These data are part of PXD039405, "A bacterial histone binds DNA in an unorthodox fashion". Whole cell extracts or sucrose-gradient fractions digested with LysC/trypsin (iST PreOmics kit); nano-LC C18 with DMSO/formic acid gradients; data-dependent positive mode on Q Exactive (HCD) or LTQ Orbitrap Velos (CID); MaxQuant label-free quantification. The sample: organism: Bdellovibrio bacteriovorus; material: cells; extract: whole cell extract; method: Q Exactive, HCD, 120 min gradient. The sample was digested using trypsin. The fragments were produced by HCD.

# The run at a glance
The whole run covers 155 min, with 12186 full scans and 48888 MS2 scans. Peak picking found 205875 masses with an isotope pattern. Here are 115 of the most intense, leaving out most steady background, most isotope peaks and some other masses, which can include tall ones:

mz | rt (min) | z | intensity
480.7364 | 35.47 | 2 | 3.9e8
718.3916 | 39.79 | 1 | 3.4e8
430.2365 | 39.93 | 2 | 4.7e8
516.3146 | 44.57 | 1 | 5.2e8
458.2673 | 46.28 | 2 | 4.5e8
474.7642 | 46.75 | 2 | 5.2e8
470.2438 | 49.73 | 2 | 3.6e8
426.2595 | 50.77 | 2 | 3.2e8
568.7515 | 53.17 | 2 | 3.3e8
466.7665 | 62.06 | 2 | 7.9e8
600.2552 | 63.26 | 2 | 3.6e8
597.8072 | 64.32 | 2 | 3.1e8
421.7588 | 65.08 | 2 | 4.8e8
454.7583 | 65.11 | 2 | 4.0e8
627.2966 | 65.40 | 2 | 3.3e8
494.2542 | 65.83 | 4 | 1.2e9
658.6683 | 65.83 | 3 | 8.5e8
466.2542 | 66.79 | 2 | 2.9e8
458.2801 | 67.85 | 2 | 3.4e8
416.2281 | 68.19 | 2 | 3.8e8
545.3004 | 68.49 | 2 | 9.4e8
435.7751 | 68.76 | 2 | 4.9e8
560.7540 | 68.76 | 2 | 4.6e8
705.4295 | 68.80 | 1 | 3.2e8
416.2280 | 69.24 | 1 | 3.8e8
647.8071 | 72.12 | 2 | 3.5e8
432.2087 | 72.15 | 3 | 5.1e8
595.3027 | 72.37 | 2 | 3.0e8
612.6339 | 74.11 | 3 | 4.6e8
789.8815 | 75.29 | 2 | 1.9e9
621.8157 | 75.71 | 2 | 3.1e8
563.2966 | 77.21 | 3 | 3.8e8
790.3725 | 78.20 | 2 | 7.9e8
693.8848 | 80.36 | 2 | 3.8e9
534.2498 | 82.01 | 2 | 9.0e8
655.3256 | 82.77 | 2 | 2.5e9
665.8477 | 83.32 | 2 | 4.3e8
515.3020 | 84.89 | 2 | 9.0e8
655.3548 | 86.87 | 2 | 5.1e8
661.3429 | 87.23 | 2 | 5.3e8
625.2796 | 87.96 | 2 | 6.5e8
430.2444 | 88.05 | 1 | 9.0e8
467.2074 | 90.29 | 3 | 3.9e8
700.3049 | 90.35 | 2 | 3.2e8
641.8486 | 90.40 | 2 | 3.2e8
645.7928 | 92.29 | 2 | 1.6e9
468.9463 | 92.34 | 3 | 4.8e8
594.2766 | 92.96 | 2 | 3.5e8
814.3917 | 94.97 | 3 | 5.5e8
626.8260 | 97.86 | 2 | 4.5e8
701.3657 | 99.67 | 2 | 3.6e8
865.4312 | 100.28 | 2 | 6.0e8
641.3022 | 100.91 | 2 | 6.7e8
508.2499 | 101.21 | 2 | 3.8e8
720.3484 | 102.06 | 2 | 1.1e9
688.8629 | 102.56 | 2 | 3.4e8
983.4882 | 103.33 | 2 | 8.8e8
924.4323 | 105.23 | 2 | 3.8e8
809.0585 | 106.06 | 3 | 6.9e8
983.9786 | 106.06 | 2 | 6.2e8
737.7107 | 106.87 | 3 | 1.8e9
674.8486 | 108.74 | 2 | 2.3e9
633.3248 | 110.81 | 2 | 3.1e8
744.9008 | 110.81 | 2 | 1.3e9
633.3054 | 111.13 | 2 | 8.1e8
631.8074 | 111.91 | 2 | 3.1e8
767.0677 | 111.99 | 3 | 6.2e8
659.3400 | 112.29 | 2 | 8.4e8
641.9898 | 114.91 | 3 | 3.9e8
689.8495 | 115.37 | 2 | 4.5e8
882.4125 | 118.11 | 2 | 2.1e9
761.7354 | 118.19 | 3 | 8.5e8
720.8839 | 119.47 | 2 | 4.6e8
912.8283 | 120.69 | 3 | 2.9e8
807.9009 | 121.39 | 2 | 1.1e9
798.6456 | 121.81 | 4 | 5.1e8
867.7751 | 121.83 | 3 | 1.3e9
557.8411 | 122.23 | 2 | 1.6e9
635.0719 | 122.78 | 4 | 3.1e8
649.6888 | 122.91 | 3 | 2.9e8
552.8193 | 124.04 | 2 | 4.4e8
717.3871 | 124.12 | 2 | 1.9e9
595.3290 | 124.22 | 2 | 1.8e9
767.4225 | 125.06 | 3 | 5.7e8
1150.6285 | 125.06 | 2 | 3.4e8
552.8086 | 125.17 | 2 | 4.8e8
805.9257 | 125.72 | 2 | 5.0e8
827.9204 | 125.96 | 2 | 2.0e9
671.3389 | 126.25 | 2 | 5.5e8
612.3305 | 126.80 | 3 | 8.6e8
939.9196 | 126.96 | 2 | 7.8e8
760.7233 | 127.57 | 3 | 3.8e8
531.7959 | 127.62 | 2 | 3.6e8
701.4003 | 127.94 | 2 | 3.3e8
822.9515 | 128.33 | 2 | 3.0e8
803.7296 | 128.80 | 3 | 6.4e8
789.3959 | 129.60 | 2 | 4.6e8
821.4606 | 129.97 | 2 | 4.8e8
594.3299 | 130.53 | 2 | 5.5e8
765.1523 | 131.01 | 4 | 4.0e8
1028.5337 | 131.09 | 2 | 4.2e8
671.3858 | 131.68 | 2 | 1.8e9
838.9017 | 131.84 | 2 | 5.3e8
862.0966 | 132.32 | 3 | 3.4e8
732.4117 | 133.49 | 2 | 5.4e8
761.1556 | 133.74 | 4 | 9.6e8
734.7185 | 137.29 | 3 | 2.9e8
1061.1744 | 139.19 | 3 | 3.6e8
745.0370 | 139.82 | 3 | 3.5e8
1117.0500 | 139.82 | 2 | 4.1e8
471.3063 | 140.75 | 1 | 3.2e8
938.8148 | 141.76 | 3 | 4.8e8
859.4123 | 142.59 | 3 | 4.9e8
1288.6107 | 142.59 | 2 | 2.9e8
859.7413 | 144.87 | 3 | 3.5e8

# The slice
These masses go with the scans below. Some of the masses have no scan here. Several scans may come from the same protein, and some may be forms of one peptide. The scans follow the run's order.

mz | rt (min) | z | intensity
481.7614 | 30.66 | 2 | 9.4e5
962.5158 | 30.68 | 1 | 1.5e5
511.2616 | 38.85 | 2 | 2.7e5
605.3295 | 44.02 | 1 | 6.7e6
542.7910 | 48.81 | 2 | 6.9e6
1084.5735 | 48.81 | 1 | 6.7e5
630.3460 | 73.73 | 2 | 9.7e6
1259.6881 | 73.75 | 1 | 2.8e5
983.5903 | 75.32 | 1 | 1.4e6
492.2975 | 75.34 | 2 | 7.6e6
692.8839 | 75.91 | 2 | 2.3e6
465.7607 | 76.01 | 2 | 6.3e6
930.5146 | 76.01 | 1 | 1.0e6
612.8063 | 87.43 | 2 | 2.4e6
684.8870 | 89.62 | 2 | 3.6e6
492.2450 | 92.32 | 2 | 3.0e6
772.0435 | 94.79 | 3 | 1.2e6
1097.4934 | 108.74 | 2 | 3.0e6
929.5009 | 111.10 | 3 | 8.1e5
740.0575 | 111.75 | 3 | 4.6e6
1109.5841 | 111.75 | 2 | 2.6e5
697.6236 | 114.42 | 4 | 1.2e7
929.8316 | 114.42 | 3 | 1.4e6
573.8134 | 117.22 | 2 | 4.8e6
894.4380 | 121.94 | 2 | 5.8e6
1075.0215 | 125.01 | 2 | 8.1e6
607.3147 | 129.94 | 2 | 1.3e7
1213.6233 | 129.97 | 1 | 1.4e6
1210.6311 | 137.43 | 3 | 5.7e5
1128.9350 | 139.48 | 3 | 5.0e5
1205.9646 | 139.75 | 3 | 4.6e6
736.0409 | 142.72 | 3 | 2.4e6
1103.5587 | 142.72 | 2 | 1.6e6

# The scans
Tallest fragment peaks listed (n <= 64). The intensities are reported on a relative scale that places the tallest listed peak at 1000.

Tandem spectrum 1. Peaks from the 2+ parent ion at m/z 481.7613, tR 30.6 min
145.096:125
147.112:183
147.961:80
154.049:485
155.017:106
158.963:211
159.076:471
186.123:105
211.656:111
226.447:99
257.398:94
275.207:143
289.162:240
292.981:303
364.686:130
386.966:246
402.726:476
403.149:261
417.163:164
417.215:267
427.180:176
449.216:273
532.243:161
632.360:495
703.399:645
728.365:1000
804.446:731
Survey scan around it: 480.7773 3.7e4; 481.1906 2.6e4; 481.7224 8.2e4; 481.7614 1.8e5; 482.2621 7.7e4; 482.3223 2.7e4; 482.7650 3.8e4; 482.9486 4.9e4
Best match: SATADEIKK
Reliability: 0.99
From: Chaperone protein DnaJ (dnaJ, Q6MGQ2)
Ions assigned: 147.112 is y1+; 275.207 is y2+; 632.360 is y5+; 703.399 is y6+; 804.446 is y7+; 402.726 is y7++; 159.076 is b2+; 417.163 is int. TADE

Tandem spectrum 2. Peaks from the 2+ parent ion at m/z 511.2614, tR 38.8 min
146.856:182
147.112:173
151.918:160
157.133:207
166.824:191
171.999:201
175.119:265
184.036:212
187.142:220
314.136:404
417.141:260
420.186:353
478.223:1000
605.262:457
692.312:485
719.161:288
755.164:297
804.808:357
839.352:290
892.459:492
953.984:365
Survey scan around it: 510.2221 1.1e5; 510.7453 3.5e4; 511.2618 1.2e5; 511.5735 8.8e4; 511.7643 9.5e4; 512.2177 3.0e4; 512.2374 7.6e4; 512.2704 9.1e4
Best match: unidentified

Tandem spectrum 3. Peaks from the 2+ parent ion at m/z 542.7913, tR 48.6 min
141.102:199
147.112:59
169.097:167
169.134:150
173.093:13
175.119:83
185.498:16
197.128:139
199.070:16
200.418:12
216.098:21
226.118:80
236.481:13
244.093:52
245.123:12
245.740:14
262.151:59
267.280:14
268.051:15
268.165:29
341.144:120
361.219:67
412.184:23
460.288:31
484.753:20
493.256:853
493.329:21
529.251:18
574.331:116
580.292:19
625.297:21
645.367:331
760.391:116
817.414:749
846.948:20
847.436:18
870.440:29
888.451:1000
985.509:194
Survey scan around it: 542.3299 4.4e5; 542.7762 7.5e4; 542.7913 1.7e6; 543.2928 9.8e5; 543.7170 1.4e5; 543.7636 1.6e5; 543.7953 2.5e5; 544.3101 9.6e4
Best match: VPAGDANVVSR
Reliability: 0.99
From: Uncharacterized protein (Bd0147, Q6MRE0)
Ions assigned: 175.119 is y1+; 262.151 is y2+; 361.219 is y3+; 460.288 is y4+; 574.331 is y5+; 645.367 is y6+; 760.391 is y7+; 817.414 is y8+; 888.451 is y9+; 985.509 is y10+; 493.256 is y10++; 197.128 is b2+; 268.165 is b3+; 625.297 is b7+; 245.123 is y2-NH3+; 870.440 is y9-H2O+; 169.134 is a2+; 141.102 is int. PA-CO; 169.097 is int. PA; 226.118 is int. PAG; 244.093 is int. AGD; 341.144 is int. PAGD; 412.184 is int. PAGDA

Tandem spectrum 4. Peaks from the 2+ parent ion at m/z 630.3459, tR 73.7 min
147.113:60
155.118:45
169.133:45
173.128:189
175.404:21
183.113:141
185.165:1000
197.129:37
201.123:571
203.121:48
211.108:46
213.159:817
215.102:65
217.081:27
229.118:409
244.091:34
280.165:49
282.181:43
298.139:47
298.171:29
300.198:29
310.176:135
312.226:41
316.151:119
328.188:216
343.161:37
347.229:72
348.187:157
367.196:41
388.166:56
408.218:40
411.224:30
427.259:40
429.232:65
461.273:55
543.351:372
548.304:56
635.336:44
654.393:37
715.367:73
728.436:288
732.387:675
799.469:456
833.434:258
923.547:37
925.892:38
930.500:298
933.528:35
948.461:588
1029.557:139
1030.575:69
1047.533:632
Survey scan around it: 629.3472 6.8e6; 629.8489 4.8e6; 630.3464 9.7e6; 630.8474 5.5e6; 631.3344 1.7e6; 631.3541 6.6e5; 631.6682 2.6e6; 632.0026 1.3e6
Best match: VLVDTPSSLSNK
Reliability: 0.99
From: Chaperone protein DnaJ (dnaJ, Q6MGQ2)
Ions assigned: 147.113 is y1+; 348.187 is y3+; 461.273 is y4+; 548.304 is y5+; 635.336 is y6+; 732.387 is y7+; 833.434 is y8+; 948.461 is y9+; 1047.533 is y10+; 213.159 is b2+; 312.226 is b3+; 427.259 is b4+; 715.367 is y7-NH3+; 408.218 is y8-H2O++; 185.165 is a2+; 173.128 is int. SL-CO; 183.113 is int. SL-H2O; 201.123 is int. SL; 215.102 is int. VD; 217.081 is int. DT; 298.139 is int. VDT-H2O; 316.151 is int. VDT; 328.188 is int. LVD; 429.232 is int. LVDT

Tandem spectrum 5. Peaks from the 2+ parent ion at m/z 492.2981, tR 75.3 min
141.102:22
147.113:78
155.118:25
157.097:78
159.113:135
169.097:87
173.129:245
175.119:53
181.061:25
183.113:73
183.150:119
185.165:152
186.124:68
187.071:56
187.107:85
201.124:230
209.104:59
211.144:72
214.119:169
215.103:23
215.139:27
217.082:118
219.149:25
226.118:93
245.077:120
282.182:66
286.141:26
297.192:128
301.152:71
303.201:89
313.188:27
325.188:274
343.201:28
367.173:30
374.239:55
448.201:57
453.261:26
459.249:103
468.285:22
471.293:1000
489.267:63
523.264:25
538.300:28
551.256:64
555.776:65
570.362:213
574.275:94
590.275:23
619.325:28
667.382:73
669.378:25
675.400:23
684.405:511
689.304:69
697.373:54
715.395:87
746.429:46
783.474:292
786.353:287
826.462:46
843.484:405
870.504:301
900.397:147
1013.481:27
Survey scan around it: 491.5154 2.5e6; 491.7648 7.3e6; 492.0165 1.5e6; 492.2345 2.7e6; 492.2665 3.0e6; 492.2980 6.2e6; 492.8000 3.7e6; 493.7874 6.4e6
Best match: LSVNVPAGVK
Reliability: 0.99
From: Chaperone protein DnaJ (dnaJ, Q6MGQ2)
Ions assigned: 147.113 is y1+; 303.201 is y3+; 374.239 is y4+; 471.293 is y5+; 570.362 is y6+; 684.405 is y7+; 783.474 is y8+; 870.504 is y9+; 201.124 is b2+; 667.382 is y7-NH3+; 183.113 is b2-H2O+; 282.182 is b3-H2O+; 173.129 is a2+; 141.102 is int. PA-CO; 157.097 is int. GV; 159.113 is int. SV-CO; 169.097 is int. PA; 186.124 is int. VN-CO; 187.107 is int. SV; 214.119 is int. VN; 226.118 is int. PAG; 301.152 is int. SVN; 313.188 is int. VNV; 325.188 is int. VPAG

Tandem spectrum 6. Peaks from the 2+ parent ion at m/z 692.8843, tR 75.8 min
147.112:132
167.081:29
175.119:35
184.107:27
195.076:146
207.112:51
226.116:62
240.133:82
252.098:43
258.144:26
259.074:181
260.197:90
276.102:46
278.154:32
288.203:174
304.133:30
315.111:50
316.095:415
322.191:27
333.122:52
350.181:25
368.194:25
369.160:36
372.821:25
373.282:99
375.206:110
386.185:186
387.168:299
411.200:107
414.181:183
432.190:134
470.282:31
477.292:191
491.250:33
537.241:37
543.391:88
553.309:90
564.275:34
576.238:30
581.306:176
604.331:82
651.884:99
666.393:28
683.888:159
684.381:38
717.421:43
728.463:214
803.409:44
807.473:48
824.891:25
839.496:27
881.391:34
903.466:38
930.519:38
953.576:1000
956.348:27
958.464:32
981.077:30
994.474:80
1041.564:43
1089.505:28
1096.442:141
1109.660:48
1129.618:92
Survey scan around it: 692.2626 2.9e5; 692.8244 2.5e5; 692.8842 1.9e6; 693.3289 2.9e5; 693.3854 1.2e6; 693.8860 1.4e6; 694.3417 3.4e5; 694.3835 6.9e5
Best match: QM[Oxidation]GVPQGQGIIIK
Reliability: 0.99
From: Uncharacterized protein (Bd0147, Q6MRE0)
Ions assigned: 147.112 is y1+; 260.197 is y2+; 373.282 is y3+; 543.391 is y5+; 728.463 is y7+; 953.576 is y9+; 477.292 is y9++; 1109.660 is y11+; 276.102 is b2+; 333.122 is b3+; 432.190 is b4+; 839.496 is y8-NH3+; 259.074 is b2-NH3+; 315.111 is b3-H2O+; 316.095 is b3-NH3+; 368.194 is b4-CH4SO+; 414.181 is b4-H2O+; 881.391 is b9-H2O+; 994.474 is b10-H2O+; 683.888 is prec-H2O++; 684.381 is prec-NH3++; 226.116 is int. PQ; 304.133 is int. M[Oxidation]GV; 411.200 is int. PQGQ; 581.306 is int. PQGQGI
Likely interfering peptide: ASVAQNVILNETK [z=2] - 258.144 is b3+; 604.331 is y5+; 930.519 is y8+; 1129.618 is y10+

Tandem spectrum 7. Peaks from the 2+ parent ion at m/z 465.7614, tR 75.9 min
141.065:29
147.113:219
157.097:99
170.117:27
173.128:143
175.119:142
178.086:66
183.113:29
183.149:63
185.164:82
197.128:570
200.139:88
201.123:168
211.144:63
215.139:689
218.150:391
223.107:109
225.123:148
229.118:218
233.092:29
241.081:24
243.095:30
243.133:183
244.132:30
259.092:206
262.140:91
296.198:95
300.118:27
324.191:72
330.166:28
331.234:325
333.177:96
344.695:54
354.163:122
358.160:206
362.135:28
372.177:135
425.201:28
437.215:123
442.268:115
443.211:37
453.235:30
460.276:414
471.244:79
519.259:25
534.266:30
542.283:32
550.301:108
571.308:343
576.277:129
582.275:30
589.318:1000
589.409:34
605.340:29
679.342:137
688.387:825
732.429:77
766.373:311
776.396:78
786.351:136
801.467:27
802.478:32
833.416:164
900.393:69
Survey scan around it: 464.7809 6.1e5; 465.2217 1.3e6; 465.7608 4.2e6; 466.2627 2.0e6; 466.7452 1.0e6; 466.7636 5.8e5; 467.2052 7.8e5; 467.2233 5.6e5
Best match: ELVEELAK
Reliability: 0.99
From: Chaperone protein DnaJ (dnaJ, Q6MGQ2)
Ions assigned: 147.113 is y1+; 218.150 is y2+; 331.234 is y3+; 460.276 is y4+; 589.318 is y5+; 688.387 is y6+; 344.695 is y6++; 801.467 is y7+; 243.133 is b2+; 471.244 is b4+; 200.139 is y2-H2O+; 201.123 is y2-NH3+; 442.268 is y4-H2O+; 571.308 is y5-H2O+; 225.123 is b2-H2O+; 324.191 is b3-H2O+; 453.235 is b4-H2O+; 582.275 is b5-H2O+; 215.139 is a2+; 229.118 is int. VE; 241.081 is int. EE-H2O; 259.092 is int. EE; 354.163 is int. EEL-H2O; 358.160 is int. VEE; 372.177 is int. EEL; 443.211 is int. EELA

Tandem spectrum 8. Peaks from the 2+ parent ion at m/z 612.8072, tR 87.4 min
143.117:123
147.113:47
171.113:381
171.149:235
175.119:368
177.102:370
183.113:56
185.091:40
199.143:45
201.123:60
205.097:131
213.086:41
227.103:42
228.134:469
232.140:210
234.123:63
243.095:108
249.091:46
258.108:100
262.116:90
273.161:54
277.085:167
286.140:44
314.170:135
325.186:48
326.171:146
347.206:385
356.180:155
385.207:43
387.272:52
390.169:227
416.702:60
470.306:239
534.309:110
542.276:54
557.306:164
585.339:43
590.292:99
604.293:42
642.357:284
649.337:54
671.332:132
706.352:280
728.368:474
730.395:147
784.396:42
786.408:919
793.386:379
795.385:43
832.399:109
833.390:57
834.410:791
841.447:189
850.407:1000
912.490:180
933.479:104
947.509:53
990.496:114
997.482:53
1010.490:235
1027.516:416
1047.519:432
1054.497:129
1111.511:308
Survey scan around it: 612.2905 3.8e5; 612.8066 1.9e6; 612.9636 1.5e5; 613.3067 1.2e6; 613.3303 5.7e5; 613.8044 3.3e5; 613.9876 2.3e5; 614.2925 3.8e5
Best match: LGGFGSGDM[Oxidation]LVR
Reliability: 0.99
From: Chaperone protein DnaJ (dnaJ, Q6MGQ2)
Ions assigned: 175.119 is y1+; 387.272 is y3+; 534.309 is y4+; 649.337 is y5+; 706.352 is y6+; 793.386 is y7+; 850.407 is y8+; 997.482 is y9+; 1054.497 is y10+; 1111.511 is y11+; 171.113 is b2+; 228.134 is b3+; 470.306 is y4-CH4SO+; 585.339 is y5-CH4SO+; 642.357 is y6-CH4SO+; 786.408 is y8-CH4SO+; 832.399 is y8-H2O+; 833.390 is y8-NH3+; 416.702 is y8-H2O++; 933.479 is y9-CH4SO+; 990.496 is y10-CH4SO+; 1047.519 is y11-CH4SO+; 143.117 is a2+; 604.293 is prec-NH3++; 262.116 is int. GGF

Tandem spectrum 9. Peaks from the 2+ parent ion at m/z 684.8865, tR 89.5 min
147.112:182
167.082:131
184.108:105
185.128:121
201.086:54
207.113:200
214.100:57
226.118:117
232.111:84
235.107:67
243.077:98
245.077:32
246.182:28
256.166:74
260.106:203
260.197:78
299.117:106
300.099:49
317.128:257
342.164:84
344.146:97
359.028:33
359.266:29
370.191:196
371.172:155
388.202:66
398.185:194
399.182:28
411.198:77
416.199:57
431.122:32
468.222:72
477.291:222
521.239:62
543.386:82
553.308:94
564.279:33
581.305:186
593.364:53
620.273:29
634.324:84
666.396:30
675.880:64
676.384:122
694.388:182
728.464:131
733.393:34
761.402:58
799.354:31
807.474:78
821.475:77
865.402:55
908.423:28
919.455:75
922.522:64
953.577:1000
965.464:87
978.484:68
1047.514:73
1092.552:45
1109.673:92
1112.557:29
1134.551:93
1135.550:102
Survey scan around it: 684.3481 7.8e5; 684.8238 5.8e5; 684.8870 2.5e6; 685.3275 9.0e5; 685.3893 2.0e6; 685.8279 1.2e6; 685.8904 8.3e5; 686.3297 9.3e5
Compared with scan 6, the neutral mass is about 16.00 Da lighter. Recurring here: that scan's y1+, y2+, y5+, y7+, y9+, y9++ and y11+. Shifted by that mass: that scan's b2+ to 260.106, b3+ to 317.128, b4+ to 416.199.
Best match: QMGVPQGQGIIIK
Reliability: 0.99
From: Uncharacterized protein (Bd0147, Q6MRE0)
Ions assigned: 147.112 is y1+; 260.197 is y2+; 543.386 is y5+; 728.464 is y7+; 953.577 is y9+; 477.291 is y9++; 1109.673 is y11+; 260.106 is b2+; 317.128 is b3+; 416.199 is b4+; 243.077 is b2-NH3+; 299.117 is b3-H2O+; 300.099 is b3-NH3+; 398.185 is b4-H2O+; 865.402 is b9-H2O+; 978.484 is b10-H2O+; 1092.552 is b11-NH3+; 232.111 is a2+; 388.202 is a4+; 675.880 is prec-H2O++; 226.118 is int. PQ; 411.198 is int. PQGQ; 468.222 is int. PQGQG; 581.305 is int. PQGQGI
Likely interfering peptide: EGDM[Oxidation]TEVAYIVK [z=2] - 246.182 is y2+; 359.266 is y3+; 593.364 is y5+; 821.475 is y7+; 922.522 is y8+

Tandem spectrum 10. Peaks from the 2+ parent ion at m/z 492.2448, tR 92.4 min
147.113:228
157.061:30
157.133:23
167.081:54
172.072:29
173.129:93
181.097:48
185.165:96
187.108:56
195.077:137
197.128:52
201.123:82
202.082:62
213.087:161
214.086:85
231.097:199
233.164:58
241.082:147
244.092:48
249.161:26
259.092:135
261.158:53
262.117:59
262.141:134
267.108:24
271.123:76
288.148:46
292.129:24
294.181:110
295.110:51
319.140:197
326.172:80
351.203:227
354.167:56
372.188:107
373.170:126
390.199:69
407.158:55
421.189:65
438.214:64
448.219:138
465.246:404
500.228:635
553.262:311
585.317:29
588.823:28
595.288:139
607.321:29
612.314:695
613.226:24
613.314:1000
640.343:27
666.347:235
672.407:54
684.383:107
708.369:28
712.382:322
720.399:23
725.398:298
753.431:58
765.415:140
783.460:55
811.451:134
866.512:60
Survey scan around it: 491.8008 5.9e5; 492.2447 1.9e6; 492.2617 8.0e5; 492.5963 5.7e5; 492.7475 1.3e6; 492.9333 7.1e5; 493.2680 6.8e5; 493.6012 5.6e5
Best match: EEIFNGFK
Reliability: 0.99
From: Uncharacterized protein (Bd0147, Q6MRE0)
Ions assigned: 147.113 is y1+; 294.181 is y2+; 351.203 is y3+; 465.246 is y4+; 612.314 is y5+; 725.398 is y6+; 259.092 is b2+; 448.219 is y4-NH3+; 595.288 is y5-NH3+; 708.369 is y6-NH3+; 241.082 is b2-H2O+; 354.167 is b3-H2O+; 231.097 is a2+; 319.140 is int. FNG

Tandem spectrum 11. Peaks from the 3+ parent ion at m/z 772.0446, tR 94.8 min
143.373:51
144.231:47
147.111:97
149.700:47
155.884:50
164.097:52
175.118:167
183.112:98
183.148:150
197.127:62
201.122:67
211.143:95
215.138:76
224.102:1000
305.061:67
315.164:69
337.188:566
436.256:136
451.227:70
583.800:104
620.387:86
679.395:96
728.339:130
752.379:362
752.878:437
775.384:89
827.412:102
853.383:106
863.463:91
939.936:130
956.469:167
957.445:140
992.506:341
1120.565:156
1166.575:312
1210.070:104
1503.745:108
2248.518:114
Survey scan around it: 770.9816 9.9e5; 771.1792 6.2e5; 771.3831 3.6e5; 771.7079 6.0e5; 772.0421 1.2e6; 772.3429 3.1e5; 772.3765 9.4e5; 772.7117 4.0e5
Best match: unidentified

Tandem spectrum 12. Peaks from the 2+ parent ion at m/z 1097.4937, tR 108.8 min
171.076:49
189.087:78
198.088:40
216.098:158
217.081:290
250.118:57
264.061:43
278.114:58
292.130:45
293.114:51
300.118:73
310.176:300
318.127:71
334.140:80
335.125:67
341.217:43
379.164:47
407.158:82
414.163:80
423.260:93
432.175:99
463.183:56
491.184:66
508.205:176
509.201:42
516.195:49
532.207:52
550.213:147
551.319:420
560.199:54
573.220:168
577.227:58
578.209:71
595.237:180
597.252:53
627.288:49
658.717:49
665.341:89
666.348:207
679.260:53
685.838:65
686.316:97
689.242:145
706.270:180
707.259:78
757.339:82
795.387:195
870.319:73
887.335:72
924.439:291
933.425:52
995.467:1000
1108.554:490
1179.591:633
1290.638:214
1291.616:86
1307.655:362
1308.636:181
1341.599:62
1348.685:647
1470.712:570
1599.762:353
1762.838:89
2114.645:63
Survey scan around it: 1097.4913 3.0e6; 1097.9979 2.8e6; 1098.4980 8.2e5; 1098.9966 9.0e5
Best match: SETNYEYQAIAEEDGAIYK
Reliability: 0.99
From: Uncharacterized protein (Bd0147, Q6MRE0)
Ions assigned: 310.176 is y2+; 423.260 is y3+; 551.319 is y5+; 666.348 is y6+; 795.387 is y7+; 924.439 is y8+; 995.467 is y9+; 1108.554 is y10+; 1179.591 is y11+; 1307.655 is y12+; 1470.712 is y13+; 1599.762 is y14+; 1762.838 is y15+; 217.081 is b2+; 318.127 is b3+; 432.175 is b4+; 595.237 is b5+; 887.335 is b7+; 1290.638 is y12-NH3+; 300.118 is b3-H2O+; 414.163 is b4-H2O+; 577.227 is b5-H2O+; 578.209 is b5-NH3+; 706.270 is b6-H2O+; 707.259 is b6-NH3+; 870.319 is b7-NH3+; 189.087 is a2+; 198.088 is int. TN-H2O; 216.098 is int. TN; 250.118 is int. NY-CO; 278.114 is int. NY; 292.130 is int. YQ; 293.114 is int. YE; 379.164 is int. TNY; 407.158 is int. NYE; 508.205 is int. ETNY

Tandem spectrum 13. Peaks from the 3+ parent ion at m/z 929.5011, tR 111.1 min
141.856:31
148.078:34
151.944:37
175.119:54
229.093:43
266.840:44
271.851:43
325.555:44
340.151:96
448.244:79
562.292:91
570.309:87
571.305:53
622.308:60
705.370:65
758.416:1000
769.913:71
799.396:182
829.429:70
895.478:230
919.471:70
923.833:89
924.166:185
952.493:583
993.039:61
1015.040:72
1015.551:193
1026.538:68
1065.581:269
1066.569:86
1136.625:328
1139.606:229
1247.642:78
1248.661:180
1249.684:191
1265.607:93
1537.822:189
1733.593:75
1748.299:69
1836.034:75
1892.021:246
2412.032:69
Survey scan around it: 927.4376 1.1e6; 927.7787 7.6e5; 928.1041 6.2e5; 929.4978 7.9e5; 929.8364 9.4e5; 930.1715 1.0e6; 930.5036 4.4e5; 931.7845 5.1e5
Best match: IGEIRDDILNVNGGAIALGHPVGATGTR
Reliability: 0.90
From: Acetyl-CoA acyltransferase (Bd1835, Q6MM13)
Ions assigned: 175.119 is y1+; 562.292 is y6+; 758.416 is y8+; 895.478 is y9+; 448.244 is y9++; 952.493 is y10+; 1065.581 is y11+; 1136.625 is y12+; 1249.684 is y13+; 799.396 is b7+; 1139.606 is b10+; 570.309 is b10++; 705.370 is b13++; 1537.822 is b15+; 1892.021 is b19+; 1015.040 is b20++; 1247.642 is b26-NH3++; 923.833 is prec-NH3+++; 229.093 is int. NGG; 924.166 is prec-NH3+++ 13C

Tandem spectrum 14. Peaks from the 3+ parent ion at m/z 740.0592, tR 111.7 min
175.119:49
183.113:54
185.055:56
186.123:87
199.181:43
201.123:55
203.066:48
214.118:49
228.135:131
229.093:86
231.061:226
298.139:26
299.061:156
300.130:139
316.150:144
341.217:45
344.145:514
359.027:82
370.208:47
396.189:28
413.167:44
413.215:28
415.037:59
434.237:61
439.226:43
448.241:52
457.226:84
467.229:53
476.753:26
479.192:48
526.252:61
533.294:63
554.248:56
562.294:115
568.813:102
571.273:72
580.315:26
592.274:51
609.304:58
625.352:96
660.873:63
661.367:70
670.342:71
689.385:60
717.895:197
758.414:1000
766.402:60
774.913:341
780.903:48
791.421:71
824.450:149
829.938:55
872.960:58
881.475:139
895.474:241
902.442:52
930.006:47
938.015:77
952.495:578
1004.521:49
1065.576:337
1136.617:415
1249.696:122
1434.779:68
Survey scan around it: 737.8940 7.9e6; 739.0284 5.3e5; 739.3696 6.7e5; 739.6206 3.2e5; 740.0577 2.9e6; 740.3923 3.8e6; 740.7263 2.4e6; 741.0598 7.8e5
Relative to scan 13, the neutral mass is about 568.33 Da lighter. Recurring here: that scan's y6+, y8+, y9+, y9++, y10+, y11+, y12+ and y13+. Moved by the same mass: that scan's b10+ to 571.273 (b5+ here).
Best match: DDILNVNGGAIALGHPVGATGTR
Reliability: 0.99
From: Acetyl-CoA acyltransferase (Bd1835, Q6MM13)
Ions assigned: 175.119 is y1+; 434.237 is y4+; 562.294 is y6+; 661.367 is y7+; 758.414 is y8+; 895.474 is y9+; 448.241 is y9++; 952.495 is y10+; 476.753 is y10++; 1065.576 is y11+; 533.294 is y11++; 1136.617 is y12+; 568.813 is y12++; 1249.696 is y13+; 625.352 is y13++; 660.873 is y14++; 689.385 is y15++; 1434.779 is y16+; 717.895 is y16++; 774.913 is y17++; 824.450 is y18++; 881.475 is y19++; 938.015 is y20++; 231.061 is b2+; 344.145 is b3+; 457.226 is b4+; 571.273 is b5+; 670.342 is b6+; 766.402 is y17-NH3++; 872.960 is y19-NH3++; 554.248 is b5-NH3+; 203.066 is a2+; 316.150 is a3+; 186.123 is int. NV-CO; 214.118 is int. NV; 228.135 is int. LN; 229.093 is int. NGG; 300.130 is int. NGGA; 341.217 is int. ILN

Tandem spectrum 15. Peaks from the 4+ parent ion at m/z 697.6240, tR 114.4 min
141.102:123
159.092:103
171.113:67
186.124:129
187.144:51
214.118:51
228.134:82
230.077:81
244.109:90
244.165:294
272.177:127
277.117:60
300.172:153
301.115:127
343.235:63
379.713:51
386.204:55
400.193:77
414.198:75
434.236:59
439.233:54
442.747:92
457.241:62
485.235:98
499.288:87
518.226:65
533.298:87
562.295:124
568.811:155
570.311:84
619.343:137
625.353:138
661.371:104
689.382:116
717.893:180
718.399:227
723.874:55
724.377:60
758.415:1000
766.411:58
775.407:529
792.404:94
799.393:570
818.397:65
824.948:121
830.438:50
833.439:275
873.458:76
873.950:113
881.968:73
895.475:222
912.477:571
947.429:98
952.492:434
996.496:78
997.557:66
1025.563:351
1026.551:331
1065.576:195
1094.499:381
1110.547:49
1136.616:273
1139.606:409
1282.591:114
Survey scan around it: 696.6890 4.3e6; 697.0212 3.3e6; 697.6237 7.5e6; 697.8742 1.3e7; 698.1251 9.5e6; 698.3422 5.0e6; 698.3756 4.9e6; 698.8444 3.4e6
Against scan 13, this peptide measures about 0.99 Da heavier. Shared peaks include scan 13's b10+, b10++, y6+, y8+, y9+, y10+, y11+ and y12+.
Best match: IGEIRDDILNVN[Deamidated]GGAIALGHPVGATGTR
Reliability: 0.98
From: Acetyl-CoA acyltransferase (Bd1835, Q6MM13)
Ions assigned: 434.236 is y4+; 562.295 is y6+; 661.371 is y7+; 758.415 is y8+; 379.713 is y8++; 895.475 is y9+; 952.492 is y10+; 1065.576 is y11+; 533.298 is y11++; 1136.616 is y12+; 568.811 is y12++; 625.353 is y13++; 689.382 is y15++; 717.893 is y16++; 775.407 is y17++; 824.948 is y18++; 881.968 is y19++; 171.113 is b2+; 799.393 is b7+; 912.477 is b8+; 1025.563 is b9+; 1139.606 is b10+; 570.311 is b10++; 439.233 is y9-H2O++; 766.411 is y17-H2O++; 873.458 is y19-NH3++; 186.124 is int. NV-CO; 214.118 is int. NV; 228.134 is int. LN; 230.077 is int. N[Deamidated]GG; 301.115 is int. N[Deamidated]GGA; 718.399 is y16++ 13C

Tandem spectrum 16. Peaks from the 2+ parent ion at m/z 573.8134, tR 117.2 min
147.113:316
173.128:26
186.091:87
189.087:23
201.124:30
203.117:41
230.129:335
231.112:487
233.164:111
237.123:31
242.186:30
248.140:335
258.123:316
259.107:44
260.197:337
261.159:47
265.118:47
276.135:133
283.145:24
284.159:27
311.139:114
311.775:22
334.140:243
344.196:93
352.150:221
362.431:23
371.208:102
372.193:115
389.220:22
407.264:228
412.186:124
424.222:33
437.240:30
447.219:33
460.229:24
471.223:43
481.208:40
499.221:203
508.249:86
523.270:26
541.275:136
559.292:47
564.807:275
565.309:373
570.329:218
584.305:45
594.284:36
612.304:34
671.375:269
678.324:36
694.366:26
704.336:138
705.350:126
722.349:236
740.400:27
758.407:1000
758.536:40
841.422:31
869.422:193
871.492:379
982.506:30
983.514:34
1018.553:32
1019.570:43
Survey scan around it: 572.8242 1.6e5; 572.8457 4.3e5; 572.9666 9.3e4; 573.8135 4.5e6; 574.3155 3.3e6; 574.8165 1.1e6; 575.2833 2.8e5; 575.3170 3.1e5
Best match: QFISTYFLK
Reliability: 0.99
From: Uncharacterized protein (Bd0147, Q6MRE0)
Ions assigned: 147.113 is y1+; 260.197 is y2+; 407.264 is y3+; 570.329 is y4+; 671.375 is y5+; 758.407 is y6+; 871.492 is y7+; 1018.553 is y8+; 276.135 is b2+; 389.220 is b3+; 242.186 is y2-H2O+; 740.400 is y6-H2O+; 258.123 is b2-H2O+; 259.107 is b2-NH3+; 371.208 is b3-H2O+; 372.193 is b3-NH3+; 559.292 is b5-H2O+; 722.349 is b6-H2O+; 869.422 is b7-H2O+; 982.506 is b8-H2O+; 248.140 is a2+; 564.807 is prec-H2O++; 173.128 is int. IS-CO; 189.087 is int. ST; 201.124 is int. IS; 233.164 is int. FI-CO; 237.123 is int. TY-CO; 261.159 is int. FI; 265.118 is int. TY; 283.145 is int. YF-CO; 311.139 is int. YF; 334.140 is int. STY-H2O; 352.150 is int. STY; 412.186 is int. TYF; 424.222 is int. YFL; 499.221 is int. STYF; 565.309 is prec-H2O++ 13C; 983.514 is b8-H2O+ 13C

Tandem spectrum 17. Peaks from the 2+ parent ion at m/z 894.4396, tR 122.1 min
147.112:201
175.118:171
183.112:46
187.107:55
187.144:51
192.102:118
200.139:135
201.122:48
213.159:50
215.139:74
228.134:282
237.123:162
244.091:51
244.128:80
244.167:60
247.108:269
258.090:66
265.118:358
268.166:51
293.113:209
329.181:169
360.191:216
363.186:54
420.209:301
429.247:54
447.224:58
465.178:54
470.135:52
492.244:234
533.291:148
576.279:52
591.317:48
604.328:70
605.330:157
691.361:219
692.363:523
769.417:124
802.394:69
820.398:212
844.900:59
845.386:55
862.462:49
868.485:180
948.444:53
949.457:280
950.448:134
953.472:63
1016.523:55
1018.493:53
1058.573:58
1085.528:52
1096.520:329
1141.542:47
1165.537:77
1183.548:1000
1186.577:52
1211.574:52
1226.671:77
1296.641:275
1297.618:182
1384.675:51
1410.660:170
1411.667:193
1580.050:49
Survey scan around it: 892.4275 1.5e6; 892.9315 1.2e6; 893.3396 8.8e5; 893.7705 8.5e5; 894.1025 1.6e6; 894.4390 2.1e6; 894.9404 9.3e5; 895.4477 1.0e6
Best match: YTLNISFEESALGSEK
Reliability: 0.99
From: Chaperone protein DnaJ (dnaJ, Q6MGQ2)
Ions assigned: 147.112 is y1+; 363.186 is y3+; 420.209 is y4+; 533.291 is y5+; 604.328 is y6+; 691.361 is y7+; 820.398 is y8+; 949.457 is y9+; 1096.520 is y10+; 1183.548 is y11+; 1296.641 is y12+; 1410.660 is y13+; 265.118 is b2+; 492.244 is b4+; 605.330 is b5+; 692.363 is b6+; 802.394 is y8-H2O+; 1165.537 is y11-H2O+; 247.108 is b2-H2O+; 360.191 is b3-H2O+; 950.448 is b8-H2O+; 237.123 is a2+; 183.112 is int. IS-H2O; 187.144 is int. TL-CO; 200.139 is int. LN-CO; 201.122 is int. IS; 215.139 is int. TL; 228.134 is int. LN; 329.181 is int. TLN; 1411.667 is y13+ 13C

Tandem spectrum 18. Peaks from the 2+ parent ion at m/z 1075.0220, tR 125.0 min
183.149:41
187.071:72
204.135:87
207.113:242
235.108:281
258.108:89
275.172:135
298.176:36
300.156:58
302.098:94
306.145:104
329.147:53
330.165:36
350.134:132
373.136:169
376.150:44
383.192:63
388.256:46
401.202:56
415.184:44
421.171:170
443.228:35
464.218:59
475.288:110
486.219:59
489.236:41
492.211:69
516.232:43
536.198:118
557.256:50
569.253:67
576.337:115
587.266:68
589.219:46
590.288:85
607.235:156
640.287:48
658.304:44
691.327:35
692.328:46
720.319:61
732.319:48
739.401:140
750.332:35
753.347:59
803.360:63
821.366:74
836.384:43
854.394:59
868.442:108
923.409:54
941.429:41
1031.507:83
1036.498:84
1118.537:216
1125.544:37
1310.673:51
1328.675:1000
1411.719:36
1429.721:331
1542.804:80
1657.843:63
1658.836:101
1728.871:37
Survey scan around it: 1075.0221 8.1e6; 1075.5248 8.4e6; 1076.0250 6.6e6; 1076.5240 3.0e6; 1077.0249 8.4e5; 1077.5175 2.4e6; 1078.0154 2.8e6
Best match: AYADADLTPISYEYTSLAGK
Reliability: 0.99
From: Uncharacterized protein (Bd0147, Q6MRE0)
Ions assigned: 204.135 is y2+; 275.172 is y3+; 388.256 is y4+; 475.288 is y5+; 576.337 is y6+; 739.401 is y7+; 868.442 is y8+; 1328.675 is y12+; 1429.721 is y13+; 1542.804 is y14+; 1657.843 is y15+; 1728.871 is y16+; 235.108 is b2+; 306.145 is b3+; 421.171 is b4+; 492.211 is b5+; 607.235 is b6+; 720.319 is b7+; 821.366 is b8+; 1031.507 is b10+; 1118.537 is b11+; 1310.673 is y12-H2O+; 1411.719 is y13-H2O+; 803.360 is b8-H2O+; 207.113 is a2+; 692.328 is a7+; 187.071 is int. AD; 258.108 is int. ADA; 298.176 is int. PIS; 300.156 is int. ADL; 302.098 is int. DAD; 330.165 is int. DLT; 350.134 is int. YAD; 373.136 is int. ADAD; 401.202 is int. ADLT; 415.184 is int. DADL; 753.347 is int. PISYEY; 1658.836 is y15+ 13C

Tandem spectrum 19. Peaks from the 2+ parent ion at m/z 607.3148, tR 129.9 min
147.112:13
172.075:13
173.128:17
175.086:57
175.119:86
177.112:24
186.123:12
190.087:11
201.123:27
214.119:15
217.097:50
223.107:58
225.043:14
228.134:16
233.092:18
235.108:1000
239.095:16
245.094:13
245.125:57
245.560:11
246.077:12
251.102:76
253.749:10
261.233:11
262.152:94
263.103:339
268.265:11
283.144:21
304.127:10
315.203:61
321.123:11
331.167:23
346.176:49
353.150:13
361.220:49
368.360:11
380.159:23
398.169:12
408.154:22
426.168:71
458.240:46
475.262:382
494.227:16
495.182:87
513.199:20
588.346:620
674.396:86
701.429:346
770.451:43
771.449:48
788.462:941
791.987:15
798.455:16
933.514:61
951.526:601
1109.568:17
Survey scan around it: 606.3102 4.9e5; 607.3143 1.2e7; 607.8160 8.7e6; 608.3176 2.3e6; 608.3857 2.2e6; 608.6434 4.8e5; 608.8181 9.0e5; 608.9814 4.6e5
Best match: DFYSLLNVSR
Reliability: 0.99
From: Chaperone protein DnaJ (dnaJ, Q6MGQ2)
Ions assigned: 175.119 is y1+; 262.152 is y2+; 361.220 is y3+; 475.262 is y4+; 588.346 is y5+; 701.429 is y6+; 788.462 is y7+; 951.526 is y8+; 263.103 is b2+; 426.168 is b3+; 513.199 is b4+; 245.125 is y2-NH3+; 458.240 is y4-NH3+; 770.451 is y7-H2O+; 933.514 is y8-H2O+; 245.094 is b2-H2O+; 408.154 is b3-H2O+; 495.182 is b4-H2O+; 235.108 is a2+; 398.169 is a3+; 173.128 is int. SL-CO; 186.123 is int. NV-CO; 201.123 is int. SL; 214.119 is int. NV; 223.107 is int. YS-CO; 228.134 is int. LN; 233.092 is int. YS-H2O; 251.102 is int. YS

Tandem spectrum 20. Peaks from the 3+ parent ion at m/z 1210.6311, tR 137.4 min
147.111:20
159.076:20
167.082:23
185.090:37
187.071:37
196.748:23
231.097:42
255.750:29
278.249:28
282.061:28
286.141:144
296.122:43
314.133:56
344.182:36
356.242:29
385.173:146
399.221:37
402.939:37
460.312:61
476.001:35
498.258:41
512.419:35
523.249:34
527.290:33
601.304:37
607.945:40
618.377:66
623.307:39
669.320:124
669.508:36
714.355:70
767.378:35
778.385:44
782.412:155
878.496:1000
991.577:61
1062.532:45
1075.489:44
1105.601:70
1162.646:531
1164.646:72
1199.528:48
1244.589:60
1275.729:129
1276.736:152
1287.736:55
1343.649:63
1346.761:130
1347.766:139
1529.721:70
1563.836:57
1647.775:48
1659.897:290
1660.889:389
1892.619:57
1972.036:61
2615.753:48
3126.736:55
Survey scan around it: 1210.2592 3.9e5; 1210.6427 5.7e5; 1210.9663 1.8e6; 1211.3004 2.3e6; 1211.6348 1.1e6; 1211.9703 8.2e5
Best match: GEVLGTNAM[Oxidation]GQGIVTELVANPSEAIGNIPYSASLLK
Reliability: 0.90
From: Uncharacterized protein (Bd0147, Q6MRE0)
Ions assigned: 147.111 is y1+; 460.312 is y4+; 618.377 is y6+; 878.496 is y8+; 991.577 is y9+; 1162.646 is y11+; 1275.729 is y12+; 1346.761 is y13+; 1659.897 is y16+; 187.071 is b2+; 286.141 is b3+; 399.221 is b4+; 1244.589 is b13+; 1343.649 is b14+; 159.076 is a2+; 167.082 is int. PS-H2O; 185.090 is int. PS; 231.097 is int. TE; 296.122 is int. PSE-H2O; 314.133 is int. PSE; 344.182 is int. TEL; 385.173 is int. PSEA; 498.258 is int. PSEAI; 1276.736 is y12+ 13C; 1347.766 is y13+ 13C; 1660.889 is y16+ 13C

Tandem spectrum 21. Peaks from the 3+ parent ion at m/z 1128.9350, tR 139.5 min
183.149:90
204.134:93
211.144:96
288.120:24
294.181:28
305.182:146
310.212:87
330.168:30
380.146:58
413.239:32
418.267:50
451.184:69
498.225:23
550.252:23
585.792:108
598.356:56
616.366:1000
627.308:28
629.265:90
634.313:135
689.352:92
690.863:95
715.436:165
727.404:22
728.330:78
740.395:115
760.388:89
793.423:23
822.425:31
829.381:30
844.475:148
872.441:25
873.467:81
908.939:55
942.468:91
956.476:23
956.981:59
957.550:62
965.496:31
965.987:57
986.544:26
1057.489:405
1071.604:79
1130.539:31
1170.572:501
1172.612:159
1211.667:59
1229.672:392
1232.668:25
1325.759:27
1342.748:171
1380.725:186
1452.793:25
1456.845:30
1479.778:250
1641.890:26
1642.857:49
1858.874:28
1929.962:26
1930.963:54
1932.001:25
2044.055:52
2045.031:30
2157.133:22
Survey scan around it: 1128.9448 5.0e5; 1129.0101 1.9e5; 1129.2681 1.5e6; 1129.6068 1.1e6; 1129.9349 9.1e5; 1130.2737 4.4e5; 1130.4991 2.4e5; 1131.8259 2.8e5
Best match: RNENDVTLDLPIVYTDAILGTNIEVPTLTGK
Reliability: 0.99
From: Chaperone protein DnaJ (dnaJ, Q6MGQ2)
Ions assigned: 204.134 is y2+; 305.182 is y3+; 418.267 is y4+; 616.366 is y6+; 715.436 is y7+; 844.475 is y8+; 957.550 is y9+; 1071.604 is y10+; 1229.672 is y12+; 1342.748 is y13+; 1641.890 is y16+; 629.265 is b5+; 728.330 is b6+; 829.381 is b7+; 942.468 is b8+; 1057.489 is b9+; 1170.572 is b10+; 585.792 is b10++; 634.313 is b11++; 1380.725 is b12+; 690.863 is b12++; 1479.778 is b13+; 740.395 is b13++; 1642.857 is b14+; 872.441 is b15++; 1929.962 is b17+; 598.356 is y6-H2O+; 1211.667 is y12-H2O+; 956.476 is b17-H2O++; 956.981 is b17-NH3++; 183.149 is int. LP-CO; 211.144 is int. LP; 288.120 is int. TDA; 310.212 is int. PIV; 330.168 is int. TLD; 380.146 is int. YTD; 413.239 is int. DAIL; 451.184 is int. YTDA; 689.352 is int. PIVYTD; 1930.963 is b17+ 13C

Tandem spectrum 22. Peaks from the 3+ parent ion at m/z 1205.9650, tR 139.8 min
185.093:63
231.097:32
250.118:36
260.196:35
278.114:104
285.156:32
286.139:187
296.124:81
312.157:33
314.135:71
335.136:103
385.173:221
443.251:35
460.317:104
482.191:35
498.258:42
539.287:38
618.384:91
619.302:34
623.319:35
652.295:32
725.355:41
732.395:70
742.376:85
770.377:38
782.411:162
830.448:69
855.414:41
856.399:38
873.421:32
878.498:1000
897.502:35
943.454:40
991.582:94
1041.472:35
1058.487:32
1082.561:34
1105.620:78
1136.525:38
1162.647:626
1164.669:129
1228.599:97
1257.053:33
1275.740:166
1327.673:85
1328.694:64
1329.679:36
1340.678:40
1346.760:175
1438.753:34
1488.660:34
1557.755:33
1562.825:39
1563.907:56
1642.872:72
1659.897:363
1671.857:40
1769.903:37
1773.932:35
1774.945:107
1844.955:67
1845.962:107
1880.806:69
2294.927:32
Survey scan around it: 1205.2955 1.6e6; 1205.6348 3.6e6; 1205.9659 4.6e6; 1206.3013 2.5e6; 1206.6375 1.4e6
Best match: GEVLGTNAMGQGIVTELVANPSEAIGNIPYSASLLK picked at isotope +2
Reliability: 0.90
Close rivals: GEVLGTNAMGQGIVTELVAN[Deamidated]PSEAIGNIPYSASLLK picked at isotope +1 (0.10)
Deamidation and a 13C precursor both add about 1 Da.
From: Uncharacterized protein (Bd0147, Q6MRE0)
Ions assigned for the first candidate: 260.196 is y2+; 460.317 is y4+; 618.384 is y6+; 878.498 is y8+; 991.582 is y9+; 1105.620 is y10+; 1162.647 is y11+; 1275.740 is y12+; 1346.760 is y13+; 1562.825 is y15+; 1659.897 is y16+; 830.448 is y16++; 1773.932 is y17+; 1844.955 is y18+; 286.139 is b3+; 742.376 is b8+; 873.421 is b9+; 1058.487 is b11+; 1228.599 is b13+; 1327.673 is b14+; 1557.755 is b16+; 1769.903 is b18+; 1642.872 is y16-NH3+; 539.287 is b6-H2O+; 725.355 is b8-NH3+; 855.414 is b9-H2O+; 856.399 is b9-NH3+; 1041.472 is b11-NH3+; 185.093 is int. PS; 231.097 is int. TE; 285.156 is int. VAN; 296.124 is int. PSE-H2O; 314.135 is int. PSE; 385.173 is int. PSEA; 443.251 is int. IVTE; 498.258 is int. PSEAI; 1774.945 is y17+ 13C; 1845.962 is y18+ 13C

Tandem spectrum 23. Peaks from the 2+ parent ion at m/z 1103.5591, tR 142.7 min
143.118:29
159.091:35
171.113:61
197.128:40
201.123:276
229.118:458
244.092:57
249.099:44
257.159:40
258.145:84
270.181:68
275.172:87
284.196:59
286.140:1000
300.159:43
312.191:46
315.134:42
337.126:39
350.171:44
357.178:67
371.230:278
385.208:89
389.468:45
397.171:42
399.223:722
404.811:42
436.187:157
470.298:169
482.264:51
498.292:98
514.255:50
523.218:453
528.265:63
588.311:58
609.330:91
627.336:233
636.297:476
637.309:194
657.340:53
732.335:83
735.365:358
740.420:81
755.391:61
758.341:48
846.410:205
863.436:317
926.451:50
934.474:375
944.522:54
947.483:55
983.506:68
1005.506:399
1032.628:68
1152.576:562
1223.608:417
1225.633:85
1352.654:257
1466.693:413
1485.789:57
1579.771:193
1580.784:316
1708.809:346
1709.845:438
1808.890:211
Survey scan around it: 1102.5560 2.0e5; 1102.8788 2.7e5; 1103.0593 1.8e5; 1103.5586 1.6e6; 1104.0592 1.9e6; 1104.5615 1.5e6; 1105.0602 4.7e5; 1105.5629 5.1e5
Best match: DIGLVELNEAFAAQVLSC[Carbamidomethyl]Q[Deamidated]K
Reliability: 0.98
From: Acetyl-CoA acyltransferase (Bd1835, Q6MM13)
Ions assigned: 436.187 is y3+; 523.218 is y4+; 636.297 is y5+; 735.365 is y6+; 863.436 is y7+; 934.474 is y8+; 1005.506 is y9+; 1152.576 is y10+; 1223.608 is y11+; 1352.654 is y12+; 1466.693 is y13+; 1579.771 is y14+; 1708.809 is y15+; 229.118 is b2+; 286.140 is b3+; 399.223 is b4+; 498.292 is b5+; 627.336 is b6+; 740.420 is b7+; 983.506 is b9+; 846.410 is y7-NH3+; 609.330 is b6-H2O+; 201.123 is a2+; 258.145 is a3+; 371.230 is a4+; 470.298 is a5+; 143.118 is int. IG-CO; 171.113 is int. IG; 244.092 is int. NE; 270.181 is int. GLV; 284.196 is int. IGL; 357.178 is int. ELN; 1580.784 is y14+ 13C

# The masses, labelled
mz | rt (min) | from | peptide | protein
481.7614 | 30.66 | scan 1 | SATADEIKK | dnaJ
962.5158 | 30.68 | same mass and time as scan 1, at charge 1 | SATADEIKK | dnaJ
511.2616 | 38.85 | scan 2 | unlabelled | -
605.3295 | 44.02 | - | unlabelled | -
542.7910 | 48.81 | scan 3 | VPAGDANVVSR | Uncharacterized protein (Q6MRE0)
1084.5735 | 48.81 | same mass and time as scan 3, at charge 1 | VPAGDANVVSR | Uncharacterized protein (Q6MRE0)
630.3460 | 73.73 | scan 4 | VLVDTPSSLSNK | dnaJ
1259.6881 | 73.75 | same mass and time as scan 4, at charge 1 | VLVDTPSSLSNK | dnaJ
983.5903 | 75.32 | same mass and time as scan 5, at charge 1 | LSVNVPAGVK | dnaJ
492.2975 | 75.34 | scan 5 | LSVNVPAGVK | dnaJ
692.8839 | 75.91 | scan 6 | QM[Oxidation]GVPQGQGIIIK | Uncharacterized protein (Q6MRE0)
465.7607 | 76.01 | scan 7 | ELVEELAK | dnaJ
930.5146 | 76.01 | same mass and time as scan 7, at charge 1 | ELVEELAK | dnaJ
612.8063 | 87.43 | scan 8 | LGGFGSGDM[Oxidation]LVR | dnaJ
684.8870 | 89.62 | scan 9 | QMGVPQGQGIIIK | Uncharacterized protein (Q6MRE0)
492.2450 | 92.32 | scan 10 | EEIFNGFK | Uncharacterized protein (Q6MRE0)
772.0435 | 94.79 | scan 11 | unlabelled | -
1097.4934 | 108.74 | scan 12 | SETNYEYQAIAEEDGAIYK | Uncharacterized protein (Q6MRE0)
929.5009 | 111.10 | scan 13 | IGEIRDDILNVNGGAIALGHPVGATGTR | Acetyl-CoA acyltransferase (Q6MM13)
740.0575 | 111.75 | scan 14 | DDILNVNGGAIALGHPVGATGTR | Acetyl-CoA acyltransferase (Q6MM13)
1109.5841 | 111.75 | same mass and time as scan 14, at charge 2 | DDILNVNGGAIALGHPVGATGTR | Acetyl-CoA acyltransferase (Q6MM13)
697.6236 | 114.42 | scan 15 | IGEIRDDILNVN[Deamidated]GGAIALGHPVGATGTR | Acetyl-CoA acyltransferase (Q6MM13)
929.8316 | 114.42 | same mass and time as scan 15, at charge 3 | IGEIRDDILNVN[Deamidated]GGAIALGHPVGATGTR | Acetyl-CoA acyltransferase (Q6MM13)
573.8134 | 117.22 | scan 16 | QFISTYFLK | Uncharacterized protein (Q6MRE0)
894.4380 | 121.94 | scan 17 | YTLNISFEESALGSEK | dnaJ
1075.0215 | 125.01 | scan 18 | AYADADLTPISYEYTSLAGK | Uncharacterized protein (Q6MRE0)
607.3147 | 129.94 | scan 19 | DFYSLLNVSR | dnaJ
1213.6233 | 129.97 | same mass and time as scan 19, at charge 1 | DFYSLLNVSR | dnaJ
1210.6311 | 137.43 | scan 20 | GEVLGTNAM[Oxidation]GQGIVTELVANPSEAIGNIPYSASLLK | Uncharacterized protein (Q6MRE0)
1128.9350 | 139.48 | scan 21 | RNENDVTLDLPIVYTDAILGTNIEVPTLTGK | dnaJ
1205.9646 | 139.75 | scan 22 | GEVLGTNAMGQGIVTELVANPSEAIGNIPYSASLLK picked at isotope +2 | Uncharacterized protein (Q6MRE0)
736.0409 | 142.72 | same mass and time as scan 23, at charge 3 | DIGLVELNEAFAAQVLSC[Carbamidomethyl]Q[Deamidated]K | Acetyl-CoA acyltransferase (Q6MM13)
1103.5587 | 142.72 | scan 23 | DIGLVELNEAFAAQVLSC[Carbamidomethyl]Q[Deamidated]K | Acetyl-CoA acyltransferase (Q6MM13)

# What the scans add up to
- Scans 1, 4, 5, 7, 8, 17, 19 and 21: 8 peptides of Chaperone protein DnaJ (dnaJ, Q6MGQ2). These scans cover residues 5-23, 147-162, 179-188, 224-254, 279-302 and 305-312 of its 335 residues.
- Scans 3, 6, 9, 10, 12, 16, 18, 20 and 22: 7 peptides of Uncharacterized protein (Bd0147, Q6MRE0). These scans cover residues 72-80, 94-113, 167-185, 193-200, 221-256, 262-272 and 289-301 of its 311 residues.
- Scans 13, 14, 15 and 23: 3 peptides of Acetyl-CoA acyltransferase (Bd1835, Q6MM13). These scans cover residues 346-365 and 383-410 of its 447 residues.